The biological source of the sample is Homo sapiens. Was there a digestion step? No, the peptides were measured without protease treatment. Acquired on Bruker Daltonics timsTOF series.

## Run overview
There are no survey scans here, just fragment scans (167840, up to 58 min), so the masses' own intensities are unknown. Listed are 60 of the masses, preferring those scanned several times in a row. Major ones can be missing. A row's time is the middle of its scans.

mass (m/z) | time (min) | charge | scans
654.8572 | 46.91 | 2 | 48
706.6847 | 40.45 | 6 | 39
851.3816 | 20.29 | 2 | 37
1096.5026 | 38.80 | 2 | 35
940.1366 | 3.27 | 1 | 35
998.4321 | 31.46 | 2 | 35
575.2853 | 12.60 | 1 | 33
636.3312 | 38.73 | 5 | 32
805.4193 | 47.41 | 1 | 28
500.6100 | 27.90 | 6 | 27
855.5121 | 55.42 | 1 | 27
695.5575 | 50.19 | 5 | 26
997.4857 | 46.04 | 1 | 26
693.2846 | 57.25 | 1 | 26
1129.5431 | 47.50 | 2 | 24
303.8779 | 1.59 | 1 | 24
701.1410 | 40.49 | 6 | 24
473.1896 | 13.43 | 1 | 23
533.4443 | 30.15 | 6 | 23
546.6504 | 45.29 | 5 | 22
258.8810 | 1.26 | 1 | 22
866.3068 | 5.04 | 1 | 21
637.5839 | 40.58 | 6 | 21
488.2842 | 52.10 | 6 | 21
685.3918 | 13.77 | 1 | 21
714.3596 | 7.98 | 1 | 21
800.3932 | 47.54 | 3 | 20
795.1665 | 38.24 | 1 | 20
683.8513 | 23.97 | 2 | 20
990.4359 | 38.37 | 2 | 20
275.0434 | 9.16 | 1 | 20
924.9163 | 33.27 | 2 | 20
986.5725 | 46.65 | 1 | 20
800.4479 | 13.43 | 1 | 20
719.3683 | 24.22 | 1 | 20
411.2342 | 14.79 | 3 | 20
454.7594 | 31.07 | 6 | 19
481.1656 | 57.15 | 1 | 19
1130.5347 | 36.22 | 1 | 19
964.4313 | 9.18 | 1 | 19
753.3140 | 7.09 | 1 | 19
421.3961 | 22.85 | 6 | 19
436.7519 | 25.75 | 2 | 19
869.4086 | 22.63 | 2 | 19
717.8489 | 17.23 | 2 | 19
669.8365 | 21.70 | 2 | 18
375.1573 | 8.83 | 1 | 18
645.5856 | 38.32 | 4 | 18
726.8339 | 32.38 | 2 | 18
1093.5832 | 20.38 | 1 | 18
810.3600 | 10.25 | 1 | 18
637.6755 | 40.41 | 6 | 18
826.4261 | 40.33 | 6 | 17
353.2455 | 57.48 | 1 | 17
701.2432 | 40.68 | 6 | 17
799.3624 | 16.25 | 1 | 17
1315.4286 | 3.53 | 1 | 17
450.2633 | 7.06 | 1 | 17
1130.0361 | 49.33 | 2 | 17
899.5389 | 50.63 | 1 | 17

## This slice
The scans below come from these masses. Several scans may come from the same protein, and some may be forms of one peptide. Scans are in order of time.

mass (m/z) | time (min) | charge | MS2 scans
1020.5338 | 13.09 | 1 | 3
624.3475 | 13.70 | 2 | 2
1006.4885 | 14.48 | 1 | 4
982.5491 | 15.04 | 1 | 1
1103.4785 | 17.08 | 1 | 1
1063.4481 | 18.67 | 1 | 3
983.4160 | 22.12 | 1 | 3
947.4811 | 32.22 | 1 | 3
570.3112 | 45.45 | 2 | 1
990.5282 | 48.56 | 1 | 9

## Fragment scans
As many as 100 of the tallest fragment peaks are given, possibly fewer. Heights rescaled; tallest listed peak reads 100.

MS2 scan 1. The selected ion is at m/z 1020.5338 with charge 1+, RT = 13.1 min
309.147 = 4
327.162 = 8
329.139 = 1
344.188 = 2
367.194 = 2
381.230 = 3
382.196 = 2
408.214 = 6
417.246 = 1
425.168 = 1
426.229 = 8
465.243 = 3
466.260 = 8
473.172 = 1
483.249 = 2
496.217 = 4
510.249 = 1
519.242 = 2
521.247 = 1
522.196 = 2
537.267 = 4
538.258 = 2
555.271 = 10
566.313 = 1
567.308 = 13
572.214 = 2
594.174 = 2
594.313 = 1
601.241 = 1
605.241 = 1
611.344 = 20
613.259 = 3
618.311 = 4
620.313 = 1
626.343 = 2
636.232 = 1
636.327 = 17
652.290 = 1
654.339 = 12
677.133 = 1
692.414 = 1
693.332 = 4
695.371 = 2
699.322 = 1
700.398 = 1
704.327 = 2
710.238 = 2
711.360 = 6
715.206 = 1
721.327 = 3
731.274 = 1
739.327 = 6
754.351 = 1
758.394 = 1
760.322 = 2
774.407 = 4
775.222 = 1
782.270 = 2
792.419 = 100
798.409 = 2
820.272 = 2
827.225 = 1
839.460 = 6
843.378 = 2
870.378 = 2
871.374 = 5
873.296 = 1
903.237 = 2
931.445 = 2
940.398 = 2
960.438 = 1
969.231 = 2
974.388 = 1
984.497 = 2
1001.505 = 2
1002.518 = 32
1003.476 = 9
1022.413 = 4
Assignment: EVPQTVGKY
Est. probability: 99%
Other contenders: none close
Marked peaks: 309.147 (internal PQT-H2O), 327.162 (internal PQT), 367.194 (y(3)+), 426.229 (internal VPQT), 466.260 (y(4)+), 483.249 (internal PQTVG), 537.267 (b(5)-H2O+), 555.271 (b(5)+), 567.308 (y(5)+), 611.344 (internal PQTVGK), 626.343 (a(6)+), 636.327 (b(6)-H2O+), 654.339 (b(6)+), 695.371 (y(6)+), 711.360 (b(7)+), 774.407 (y(7)-H2O+), 792.419 (y(7)+), 839.460 (b(8)+), 1002.518 (prec-H2O+)

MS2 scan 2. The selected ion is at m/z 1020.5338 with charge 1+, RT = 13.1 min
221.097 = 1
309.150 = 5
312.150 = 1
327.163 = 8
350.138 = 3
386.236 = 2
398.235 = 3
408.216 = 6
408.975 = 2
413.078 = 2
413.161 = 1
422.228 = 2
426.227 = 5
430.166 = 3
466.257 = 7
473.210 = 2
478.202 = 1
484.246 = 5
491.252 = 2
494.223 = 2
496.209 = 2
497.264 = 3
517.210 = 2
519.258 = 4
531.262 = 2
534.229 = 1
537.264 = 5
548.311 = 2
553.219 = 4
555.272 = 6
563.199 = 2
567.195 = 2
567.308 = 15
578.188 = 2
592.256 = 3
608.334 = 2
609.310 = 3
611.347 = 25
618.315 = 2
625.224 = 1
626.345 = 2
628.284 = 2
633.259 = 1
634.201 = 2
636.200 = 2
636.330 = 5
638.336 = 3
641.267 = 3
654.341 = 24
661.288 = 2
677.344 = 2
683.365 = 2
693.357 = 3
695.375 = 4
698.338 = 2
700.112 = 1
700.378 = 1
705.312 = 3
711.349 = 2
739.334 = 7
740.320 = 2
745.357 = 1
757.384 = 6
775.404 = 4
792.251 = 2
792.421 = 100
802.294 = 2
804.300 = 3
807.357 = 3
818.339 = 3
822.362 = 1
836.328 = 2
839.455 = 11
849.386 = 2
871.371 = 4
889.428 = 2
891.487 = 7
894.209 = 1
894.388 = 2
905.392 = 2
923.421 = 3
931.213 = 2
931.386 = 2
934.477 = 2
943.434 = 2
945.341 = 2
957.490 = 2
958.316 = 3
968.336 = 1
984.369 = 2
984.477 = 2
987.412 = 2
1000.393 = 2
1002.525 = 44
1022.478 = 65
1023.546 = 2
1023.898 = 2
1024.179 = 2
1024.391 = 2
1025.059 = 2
The same precursor as scan 1 and at about the same time. The peaks in common include that scan's b(5)+, b(6)+, b(8)+, y(4)+, y(5)+ and y(7)+.
Assignment: EVPQTVGKY
Est. probability: 99%
Other contenders: none close
Marked peaks: 309.150 (internal PQT-H2O), 327.163 (internal PQT), 386.236 (internal TVGK), 426.227 (internal VPQT), 466.257 (y(4)+), 537.264 (b(5)-H2O+), 555.272 (b(5)+), 567.308 (y(5)+), 611.347 (internal PQTVGK), 626.345 (a(6)+), 636.330 (b(6)-H2O+), 654.341 (b(6)+), 693.357 (b(7)-H2O+), 792.421 (y(7)+), 839.455 (b(8)+), 891.487 (y(8)+), 1002.525 (prec-H2O+)

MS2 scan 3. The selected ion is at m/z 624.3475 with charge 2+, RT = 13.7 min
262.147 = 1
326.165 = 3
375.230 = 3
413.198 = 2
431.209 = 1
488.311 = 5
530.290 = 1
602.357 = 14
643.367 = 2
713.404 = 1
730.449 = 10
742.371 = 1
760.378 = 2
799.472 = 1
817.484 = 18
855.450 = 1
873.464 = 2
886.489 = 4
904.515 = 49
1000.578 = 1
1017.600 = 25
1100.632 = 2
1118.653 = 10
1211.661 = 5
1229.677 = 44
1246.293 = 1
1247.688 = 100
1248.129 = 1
Assignment: ETISSKNIISR
Est. probability: 99%
Other contenders: none close
Marked peaks: 262.147 (y(2)+), 326.165 (b(3)-H2O+), 375.230 (y(3)+), 413.198 (b(4)-H2O+), 431.209 (b(4)+), 488.311 (y(4)+), 602.357 (y(5)+), 730.449 (y(6)+), 742.371 (b(7)-H2O+), 760.378 (b(7)+), 799.472 (y(7)-H2O+), 817.484 (y(7)+), 855.450 (b(8)-H2O+), 873.464 (b(8)+), 886.489 (y(8)-H2O+), 904.515 (y(8)+), 1000.578 (y(9)-NH3+), 1017.600 (y(9)+), 1100.632 (y(10)-H2O+), 1118.653 (y(10)+), 1247.688 (prec+)

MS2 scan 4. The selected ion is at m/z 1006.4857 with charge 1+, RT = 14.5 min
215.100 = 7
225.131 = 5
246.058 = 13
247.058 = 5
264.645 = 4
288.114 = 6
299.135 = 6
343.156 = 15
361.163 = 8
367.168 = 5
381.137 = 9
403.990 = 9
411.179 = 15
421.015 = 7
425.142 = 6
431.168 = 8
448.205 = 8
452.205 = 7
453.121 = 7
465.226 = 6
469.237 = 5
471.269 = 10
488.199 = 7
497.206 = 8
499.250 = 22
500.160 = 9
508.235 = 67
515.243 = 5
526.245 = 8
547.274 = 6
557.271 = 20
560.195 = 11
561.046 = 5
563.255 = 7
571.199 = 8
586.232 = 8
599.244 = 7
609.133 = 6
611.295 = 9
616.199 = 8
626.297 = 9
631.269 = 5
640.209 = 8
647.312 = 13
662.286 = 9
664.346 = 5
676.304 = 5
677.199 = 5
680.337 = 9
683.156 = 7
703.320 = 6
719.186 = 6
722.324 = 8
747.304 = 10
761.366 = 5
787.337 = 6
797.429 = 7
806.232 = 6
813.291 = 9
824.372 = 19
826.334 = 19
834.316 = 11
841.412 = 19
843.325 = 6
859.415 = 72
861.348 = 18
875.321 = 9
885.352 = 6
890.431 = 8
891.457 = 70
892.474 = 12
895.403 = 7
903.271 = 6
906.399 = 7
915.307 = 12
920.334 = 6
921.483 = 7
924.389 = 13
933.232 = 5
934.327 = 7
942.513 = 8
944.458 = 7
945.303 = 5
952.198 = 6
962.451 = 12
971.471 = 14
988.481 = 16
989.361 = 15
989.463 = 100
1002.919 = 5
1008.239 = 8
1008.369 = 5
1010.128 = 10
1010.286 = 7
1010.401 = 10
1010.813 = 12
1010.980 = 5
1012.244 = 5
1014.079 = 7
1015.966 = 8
Assignment: DVQRPTGSF
Est. probability: 99%
Other contenders: none close
Marked peaks: 215.100 (b(2)+), 343.156 (b(3)+), 411.179 (y(4)+), 471.269 (a(4)+), 499.250 (b(4)+), 508.235 (y(5)+), 647.312 (y(6)-NH3+), 664.346 (y(6)+), 680.337 (b(6)-NH3+), 824.372 (b(8)-NH3+), 841.412 (b(8)+), 891.457 (y(8)+), 892.474 (y(8)+ isotope), 988.481 (prec-H2O+), 989.463 (prec-NH3+)

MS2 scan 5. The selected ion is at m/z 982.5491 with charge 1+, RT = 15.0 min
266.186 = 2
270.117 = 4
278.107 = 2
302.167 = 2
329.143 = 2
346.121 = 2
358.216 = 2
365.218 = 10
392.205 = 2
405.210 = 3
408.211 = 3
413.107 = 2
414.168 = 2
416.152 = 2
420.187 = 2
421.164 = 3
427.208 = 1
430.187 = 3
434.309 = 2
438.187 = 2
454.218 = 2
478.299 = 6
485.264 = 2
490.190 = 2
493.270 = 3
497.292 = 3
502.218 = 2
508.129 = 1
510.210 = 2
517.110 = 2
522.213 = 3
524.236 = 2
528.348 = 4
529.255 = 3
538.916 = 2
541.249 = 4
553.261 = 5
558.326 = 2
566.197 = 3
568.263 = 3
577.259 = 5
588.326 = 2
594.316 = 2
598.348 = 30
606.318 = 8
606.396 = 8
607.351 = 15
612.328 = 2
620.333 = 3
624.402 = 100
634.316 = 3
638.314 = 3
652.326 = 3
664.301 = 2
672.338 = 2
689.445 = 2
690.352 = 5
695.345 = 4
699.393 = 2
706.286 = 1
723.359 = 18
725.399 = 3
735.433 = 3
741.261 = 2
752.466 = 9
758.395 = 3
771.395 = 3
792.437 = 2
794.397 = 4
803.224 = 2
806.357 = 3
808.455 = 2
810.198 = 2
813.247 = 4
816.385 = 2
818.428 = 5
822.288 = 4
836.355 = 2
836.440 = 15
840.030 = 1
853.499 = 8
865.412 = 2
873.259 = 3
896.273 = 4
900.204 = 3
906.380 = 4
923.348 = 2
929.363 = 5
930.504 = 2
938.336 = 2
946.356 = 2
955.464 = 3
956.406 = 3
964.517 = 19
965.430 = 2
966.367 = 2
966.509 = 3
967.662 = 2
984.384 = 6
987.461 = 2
Assignment: ETQPPVALK
Est. probability: 99%
Other contenders: none close
Marked peaks: 365.218 (internal PPVA), 438.187 (b(4)-H2O+), 478.299 (internal PPVAL), 553.261 (b(5)+), 624.402 (y(6)+), 634.316 (b(6)-H2O+), 652.326 (b(6)+), 723.359 (b(7)+), 735.433 (y(7)-NH3+), 752.466 (y(7)+), 808.455 (a(8)+), 818.428 (b(8)-H2O+), 836.440 (b(8)+), 853.499 (y(8)+), 964.517 (prec-H2O+)

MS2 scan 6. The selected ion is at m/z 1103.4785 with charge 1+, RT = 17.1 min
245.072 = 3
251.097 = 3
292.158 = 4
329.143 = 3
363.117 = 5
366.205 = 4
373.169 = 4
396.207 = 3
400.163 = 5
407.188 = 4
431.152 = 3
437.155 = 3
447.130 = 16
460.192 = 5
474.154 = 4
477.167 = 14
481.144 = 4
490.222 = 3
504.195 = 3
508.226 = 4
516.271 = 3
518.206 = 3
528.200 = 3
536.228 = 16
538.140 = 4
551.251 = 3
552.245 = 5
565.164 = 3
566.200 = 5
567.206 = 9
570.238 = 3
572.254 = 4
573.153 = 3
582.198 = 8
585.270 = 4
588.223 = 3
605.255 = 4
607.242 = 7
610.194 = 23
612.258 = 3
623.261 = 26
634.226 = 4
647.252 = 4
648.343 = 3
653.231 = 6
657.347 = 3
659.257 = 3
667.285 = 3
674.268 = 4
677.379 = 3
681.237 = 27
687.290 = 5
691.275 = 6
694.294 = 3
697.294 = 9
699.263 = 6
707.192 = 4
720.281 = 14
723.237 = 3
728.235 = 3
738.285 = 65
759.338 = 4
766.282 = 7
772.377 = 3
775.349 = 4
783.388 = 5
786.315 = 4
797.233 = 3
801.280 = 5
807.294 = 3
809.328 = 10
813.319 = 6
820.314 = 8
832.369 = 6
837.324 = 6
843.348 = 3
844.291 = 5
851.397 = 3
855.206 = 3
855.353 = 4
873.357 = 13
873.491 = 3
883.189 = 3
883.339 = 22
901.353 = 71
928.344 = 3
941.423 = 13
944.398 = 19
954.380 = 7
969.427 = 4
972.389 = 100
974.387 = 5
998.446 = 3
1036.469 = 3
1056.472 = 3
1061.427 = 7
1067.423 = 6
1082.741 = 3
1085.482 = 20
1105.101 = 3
Assignment: YKDESDYAL
Est. probability: 99%
Other contenders: none close
Marked peaks: 245.072 (internal DE), 292.158 (b(2)+), 366.205 (y(3)+), 373.169 (internal KDE), 407.188 (b(3)+), 437.155 (internal SDYA), 447.130 (internal DESD), 460.192 (internal KDES), 536.228 (b(4)+), 605.255 (b(5)-H2O+), 623.261 (b(5)+), 697.294 (y(6)+), 720.281 (b(6)-H2O+), 738.285 (b(6)+), 873.357 (a(7)+), 883.339 (b(7)-H2O+), 901.353 (b(7)+), 944.398 (a(8)+), 954.380 (b(8)-H2O+), 972.389 (b(8)+), 1085.482 (prec-H2O+)

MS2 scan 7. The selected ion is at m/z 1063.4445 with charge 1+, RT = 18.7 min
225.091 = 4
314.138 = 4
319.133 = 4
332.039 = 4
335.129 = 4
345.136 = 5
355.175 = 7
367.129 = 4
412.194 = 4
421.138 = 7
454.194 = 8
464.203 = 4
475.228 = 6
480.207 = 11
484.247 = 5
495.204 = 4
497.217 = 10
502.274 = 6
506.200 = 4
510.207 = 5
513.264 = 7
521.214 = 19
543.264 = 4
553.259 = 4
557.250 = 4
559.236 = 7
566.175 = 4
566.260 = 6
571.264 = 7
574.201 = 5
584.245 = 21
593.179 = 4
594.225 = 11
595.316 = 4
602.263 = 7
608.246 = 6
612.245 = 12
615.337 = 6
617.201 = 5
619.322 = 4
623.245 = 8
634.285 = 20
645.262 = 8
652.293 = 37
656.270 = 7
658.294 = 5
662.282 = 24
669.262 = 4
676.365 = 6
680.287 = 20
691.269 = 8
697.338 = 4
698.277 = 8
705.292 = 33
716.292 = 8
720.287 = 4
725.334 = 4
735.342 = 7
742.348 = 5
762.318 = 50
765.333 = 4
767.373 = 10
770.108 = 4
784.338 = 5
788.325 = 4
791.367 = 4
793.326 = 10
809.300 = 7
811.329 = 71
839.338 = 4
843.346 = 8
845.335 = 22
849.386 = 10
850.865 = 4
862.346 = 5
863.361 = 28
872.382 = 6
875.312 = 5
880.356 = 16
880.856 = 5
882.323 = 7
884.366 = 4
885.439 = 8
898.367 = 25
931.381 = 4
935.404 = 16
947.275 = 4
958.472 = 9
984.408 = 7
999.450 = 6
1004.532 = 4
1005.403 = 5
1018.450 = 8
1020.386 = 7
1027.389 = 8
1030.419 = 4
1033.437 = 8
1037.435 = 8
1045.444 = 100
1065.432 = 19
Assignment: EATGPSHMSF
Est. probability: 99%
Other contenders: none close
Marked peaks: 521.214 (y(4)+), 608.246 (y(5)+), 652.293 (a(7)+), 662.282 (b(7)-H2O+), 680.287 (b(7)+), 705.292 (y(6)+), 762.318 (y(7)+), 793.326 (b(8)-H2O+), 811.329 (b(8)+), 845.335 (y(8)-H2O+), 863.361 (y(8)+), 880.356 (b(9)-H2O+), 898.367 (b(9)+), 1045.444 (prec-H2O+)

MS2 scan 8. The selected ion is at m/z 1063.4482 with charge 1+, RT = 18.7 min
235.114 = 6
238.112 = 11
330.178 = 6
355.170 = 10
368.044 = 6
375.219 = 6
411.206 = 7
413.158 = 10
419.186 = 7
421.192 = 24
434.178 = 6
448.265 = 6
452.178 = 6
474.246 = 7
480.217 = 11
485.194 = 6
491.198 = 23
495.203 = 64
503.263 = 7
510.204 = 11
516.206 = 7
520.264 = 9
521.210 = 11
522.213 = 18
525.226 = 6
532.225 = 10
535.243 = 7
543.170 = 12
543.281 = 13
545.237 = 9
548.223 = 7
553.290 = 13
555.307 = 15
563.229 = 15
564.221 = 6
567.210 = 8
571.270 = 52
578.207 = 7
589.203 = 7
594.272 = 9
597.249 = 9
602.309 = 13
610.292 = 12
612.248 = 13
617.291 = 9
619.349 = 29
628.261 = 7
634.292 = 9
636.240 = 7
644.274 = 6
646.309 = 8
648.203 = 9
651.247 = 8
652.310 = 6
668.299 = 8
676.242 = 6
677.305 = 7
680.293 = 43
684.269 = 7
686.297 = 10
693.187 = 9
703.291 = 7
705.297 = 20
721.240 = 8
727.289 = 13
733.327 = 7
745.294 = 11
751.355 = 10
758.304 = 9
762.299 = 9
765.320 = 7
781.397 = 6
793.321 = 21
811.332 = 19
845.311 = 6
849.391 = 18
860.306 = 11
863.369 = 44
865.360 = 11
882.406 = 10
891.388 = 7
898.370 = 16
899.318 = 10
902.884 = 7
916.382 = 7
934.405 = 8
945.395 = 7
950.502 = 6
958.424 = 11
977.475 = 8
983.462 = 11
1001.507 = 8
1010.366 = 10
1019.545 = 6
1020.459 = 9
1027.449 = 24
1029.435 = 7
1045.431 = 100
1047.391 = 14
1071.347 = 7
The same precursor as scan 7 and at about the same time. Recurring here: scan 7's b(7)+, b(8)+, b(9)+, y(4)+, y(6)+ and y(8)+.
Assignment: EATGPSHMSF
Est. probability: 99%
Other contenders: none close
Marked peaks: 521.210 (y(4)+), 525.226 (b(6)-H2O+), 680.293 (b(7)+), 705.297 (y(6)+), 762.299 (y(7)+), 793.321 (b(8)-H2O+), 811.332 (b(8)+), 863.369 (y(8)+), 898.370 (b(9)+), 916.382 (y(9)-H2O+), 934.405 (y(9)+), 1045.431 (prec-H2O+)

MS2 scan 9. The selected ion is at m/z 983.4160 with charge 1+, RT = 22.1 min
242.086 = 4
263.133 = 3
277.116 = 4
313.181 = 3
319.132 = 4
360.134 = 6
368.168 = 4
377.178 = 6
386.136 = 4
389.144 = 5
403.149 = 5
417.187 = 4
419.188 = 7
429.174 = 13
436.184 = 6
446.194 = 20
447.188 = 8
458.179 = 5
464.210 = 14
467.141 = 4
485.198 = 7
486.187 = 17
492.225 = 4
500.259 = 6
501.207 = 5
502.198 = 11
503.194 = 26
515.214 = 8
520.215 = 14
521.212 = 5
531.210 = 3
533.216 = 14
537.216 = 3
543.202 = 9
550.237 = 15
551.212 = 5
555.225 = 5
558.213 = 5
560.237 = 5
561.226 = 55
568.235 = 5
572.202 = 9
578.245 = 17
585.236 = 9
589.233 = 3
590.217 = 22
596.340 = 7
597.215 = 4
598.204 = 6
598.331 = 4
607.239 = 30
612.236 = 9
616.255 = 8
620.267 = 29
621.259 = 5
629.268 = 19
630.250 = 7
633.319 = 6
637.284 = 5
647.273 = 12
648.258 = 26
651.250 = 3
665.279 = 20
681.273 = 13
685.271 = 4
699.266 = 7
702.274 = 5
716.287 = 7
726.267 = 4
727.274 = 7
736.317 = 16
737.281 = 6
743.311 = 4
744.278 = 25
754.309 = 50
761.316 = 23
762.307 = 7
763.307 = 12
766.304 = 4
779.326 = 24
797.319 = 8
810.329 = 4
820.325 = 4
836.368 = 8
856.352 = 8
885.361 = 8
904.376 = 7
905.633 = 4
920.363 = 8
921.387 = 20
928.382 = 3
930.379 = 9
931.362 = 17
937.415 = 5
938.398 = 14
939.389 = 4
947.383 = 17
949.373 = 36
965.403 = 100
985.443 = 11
Assignment: QTFSGGSNW
Est. probability: 99%
Other contenders: none close
Marked peaks: 319.132 (y(2)+), 377.178 (b(3)+), 446.194 (b(4)-H2O+), 447.188 (b(4)-NH3+), 464.210 (b(4)+), 502.198 (y(5)-H2O+), 520.215 (y(5)+), 521.212 (y(5)+ isotope), 560.237 (b(6)-H2O+), 561.226 (b(6)-NH3+), 578.245 (b(6)+), 589.233 (y(6)-H2O+), 590.217 (y(6)-NH3+), 607.239 (y(6)+), 637.284 (a(7)+), 647.273 (b(7)-H2O+), 648.258 (b(7)-NH3+), 665.279 (b(7)+), 737.281 (y(7)-NH3+), 754.309 (y(7)+), 761.316 (b(8)-H2O+), 762.307 (b(8)-NH3+), 779.326 (b(8)+), 965.403 (prec-H2O+)

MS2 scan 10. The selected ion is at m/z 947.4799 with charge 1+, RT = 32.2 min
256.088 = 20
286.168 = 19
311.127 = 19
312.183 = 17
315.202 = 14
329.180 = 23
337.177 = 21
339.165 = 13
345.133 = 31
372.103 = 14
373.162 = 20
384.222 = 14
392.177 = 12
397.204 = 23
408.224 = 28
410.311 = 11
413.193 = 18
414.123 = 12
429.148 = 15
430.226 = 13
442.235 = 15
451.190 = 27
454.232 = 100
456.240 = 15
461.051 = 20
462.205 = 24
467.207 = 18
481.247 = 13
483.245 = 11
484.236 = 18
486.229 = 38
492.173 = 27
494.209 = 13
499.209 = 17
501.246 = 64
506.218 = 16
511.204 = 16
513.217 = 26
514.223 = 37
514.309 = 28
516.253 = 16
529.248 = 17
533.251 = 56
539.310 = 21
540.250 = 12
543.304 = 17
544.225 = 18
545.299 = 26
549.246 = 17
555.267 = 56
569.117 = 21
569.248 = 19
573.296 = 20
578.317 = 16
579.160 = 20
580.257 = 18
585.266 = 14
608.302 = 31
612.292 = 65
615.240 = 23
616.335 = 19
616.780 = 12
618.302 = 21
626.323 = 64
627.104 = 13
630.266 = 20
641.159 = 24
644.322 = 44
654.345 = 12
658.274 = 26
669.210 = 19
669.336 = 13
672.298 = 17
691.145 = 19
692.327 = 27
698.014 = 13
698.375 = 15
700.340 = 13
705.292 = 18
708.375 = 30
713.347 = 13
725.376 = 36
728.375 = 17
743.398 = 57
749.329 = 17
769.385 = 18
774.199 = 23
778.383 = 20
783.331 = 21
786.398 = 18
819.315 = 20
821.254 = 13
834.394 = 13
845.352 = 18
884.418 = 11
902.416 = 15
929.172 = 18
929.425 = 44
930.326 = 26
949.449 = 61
Assignment: LTAEASAVW
Est. probability: 95%
Other contenders: none close
Marked peaks: 286.168 (b(3)+), 397.204 (b(4)-H2O+), 533.251 (y(5)+), 555.267 (b(6)-H2O+), 573.296 (b(6)+), 616.335 (a(7)+), 626.323 (b(7)-H2O+), 644.322 (b(7)+), 725.376 (b(8)-H2O+), 743.398 (b(8)+), 834.394 (y(8)+)

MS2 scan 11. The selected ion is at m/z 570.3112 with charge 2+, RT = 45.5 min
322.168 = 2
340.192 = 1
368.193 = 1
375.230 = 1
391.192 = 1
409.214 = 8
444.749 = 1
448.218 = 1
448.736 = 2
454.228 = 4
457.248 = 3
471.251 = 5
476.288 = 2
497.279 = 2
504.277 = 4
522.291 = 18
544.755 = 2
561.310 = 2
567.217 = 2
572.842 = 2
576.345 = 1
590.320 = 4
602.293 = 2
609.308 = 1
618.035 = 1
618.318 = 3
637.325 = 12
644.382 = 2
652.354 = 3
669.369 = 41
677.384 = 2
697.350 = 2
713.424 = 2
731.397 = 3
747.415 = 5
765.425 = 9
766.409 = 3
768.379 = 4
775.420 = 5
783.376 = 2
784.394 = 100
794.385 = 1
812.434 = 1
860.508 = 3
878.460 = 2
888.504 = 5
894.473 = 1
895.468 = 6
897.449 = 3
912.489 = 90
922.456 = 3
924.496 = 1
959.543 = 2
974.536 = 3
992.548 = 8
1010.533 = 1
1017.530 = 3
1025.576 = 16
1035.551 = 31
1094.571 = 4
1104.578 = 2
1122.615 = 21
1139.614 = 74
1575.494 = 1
Assignment: NLKDFISRF
Est. probability: 99%
Other contenders: none close
Marked peaks: 391.192 (internal KDF), 409.214 (y(3)+), 454.228 (b(4)-NH3+), 471.251 (b(4)+), 504.277 (y(4)-H2O+), 522.291 (y(4)+), 561.310 (prec-H2O++), 590.320 (a(5)+), 618.318 (b(5)+), 652.354 (y(5)-NH3+), 669.369 (y(5)+), 731.397 (b(6)+), 784.394 (y(6)+), 894.473 (y(7)-H2O+), 895.468 (y(7)-NH3+), 912.489 (y(7)+), 974.536 (b(8)+), 1025.576 (y(8)+), 1139.614 (prec+)
Likely interfering peptide: FVRIGAMLAY, charge 2, m/z 570.81; its peaks: 644.382 (b(6)+), 775.420 (b(7)+), 888.504 (b(8)+), 959.543 (b(9)+)

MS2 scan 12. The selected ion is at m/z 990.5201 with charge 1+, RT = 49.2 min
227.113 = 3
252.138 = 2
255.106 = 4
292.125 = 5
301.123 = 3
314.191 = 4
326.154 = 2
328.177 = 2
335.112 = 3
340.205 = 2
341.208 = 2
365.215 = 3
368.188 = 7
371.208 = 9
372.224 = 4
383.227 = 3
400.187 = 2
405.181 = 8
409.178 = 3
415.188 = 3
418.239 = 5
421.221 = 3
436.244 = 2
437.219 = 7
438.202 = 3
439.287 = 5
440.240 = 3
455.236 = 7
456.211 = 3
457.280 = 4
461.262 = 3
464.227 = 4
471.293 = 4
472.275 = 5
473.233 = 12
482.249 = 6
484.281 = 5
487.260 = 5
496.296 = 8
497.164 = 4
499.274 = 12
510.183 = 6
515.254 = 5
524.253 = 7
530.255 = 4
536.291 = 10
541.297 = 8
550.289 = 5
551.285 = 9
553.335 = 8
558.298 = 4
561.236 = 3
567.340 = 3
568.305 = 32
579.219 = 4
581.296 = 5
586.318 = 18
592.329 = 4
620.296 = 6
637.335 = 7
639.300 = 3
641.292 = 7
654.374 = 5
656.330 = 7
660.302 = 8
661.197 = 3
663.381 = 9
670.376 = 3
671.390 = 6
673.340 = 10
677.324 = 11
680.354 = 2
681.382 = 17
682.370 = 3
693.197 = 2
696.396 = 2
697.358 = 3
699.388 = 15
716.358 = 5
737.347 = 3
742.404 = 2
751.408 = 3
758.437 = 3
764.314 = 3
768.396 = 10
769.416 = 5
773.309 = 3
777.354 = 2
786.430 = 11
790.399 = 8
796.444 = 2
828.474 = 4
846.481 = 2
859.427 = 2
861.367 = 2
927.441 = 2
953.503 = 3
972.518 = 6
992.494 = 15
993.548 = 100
Assignment: SLIGQSLSW
Est. probability: 95%
Other contenders: none close
Marked peaks: 292.125 (y(2)+), 314.191 (b(3)+), 471.293 (a(5)+), 482.249 (b(5)-NH3+), 499.274 (b(5)+), 568.305 (b(6)-H2O+), 586.318 (b(6)+), 620.296 (y(5)+), 660.302 (y(6)-NH3+), 671.390 (a(7)+), 677.324 (y(6)+), 681.382 (b(7)-H2O+), 682.370 (b(7)-NH3+), 699.388 (b(7)+), 758.437 (a(8)+), 768.396 (b(8)-H2O+), 769.416 (b(8)-NH3+), 786.430 (b(8)+), 790.399 (y(7)+), 972.518 (prec-H2O+)

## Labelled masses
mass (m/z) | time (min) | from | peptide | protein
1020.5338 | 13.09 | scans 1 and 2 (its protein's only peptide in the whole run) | EVPQTVGKY | TLR8 (rests on one peptide)
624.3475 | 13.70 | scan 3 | ETISSKNIISR | SPTY2D1
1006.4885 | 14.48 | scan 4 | DVQRPTGSF | ERMP1
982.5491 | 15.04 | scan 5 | ETQPPVALK | SERBP1
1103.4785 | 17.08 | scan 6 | YKDESDYAL | SPTY2D1
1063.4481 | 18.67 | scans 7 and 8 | EATGPSHMSF | ERMP1
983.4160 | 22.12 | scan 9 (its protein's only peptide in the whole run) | QTFSGGSNW | ARSI (rests on one peptide)
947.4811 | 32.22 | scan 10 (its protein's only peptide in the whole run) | LTAEASAVW | PYGO1 (rests on one peptide)
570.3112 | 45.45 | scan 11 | NLKDFISRF | GSTM4 (or a close relative)
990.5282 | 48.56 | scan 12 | SLIGQSLSW | ERMP1

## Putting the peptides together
- Scans 3 and 6: 2 peptides of Protein SPT2 homolog (SPTY2D1, Q68D10). These scans cover residues 540-550 and 630-638 of its 685 residues.
- Scans 4, 7, 8 and 12: 3 peptides of Endoplasmic reticulum metallopeptidase 1 (ERMP1, Q7Z2K6). These scans cover residues 160-168, 476-484 and 793-802 of its 904 residues.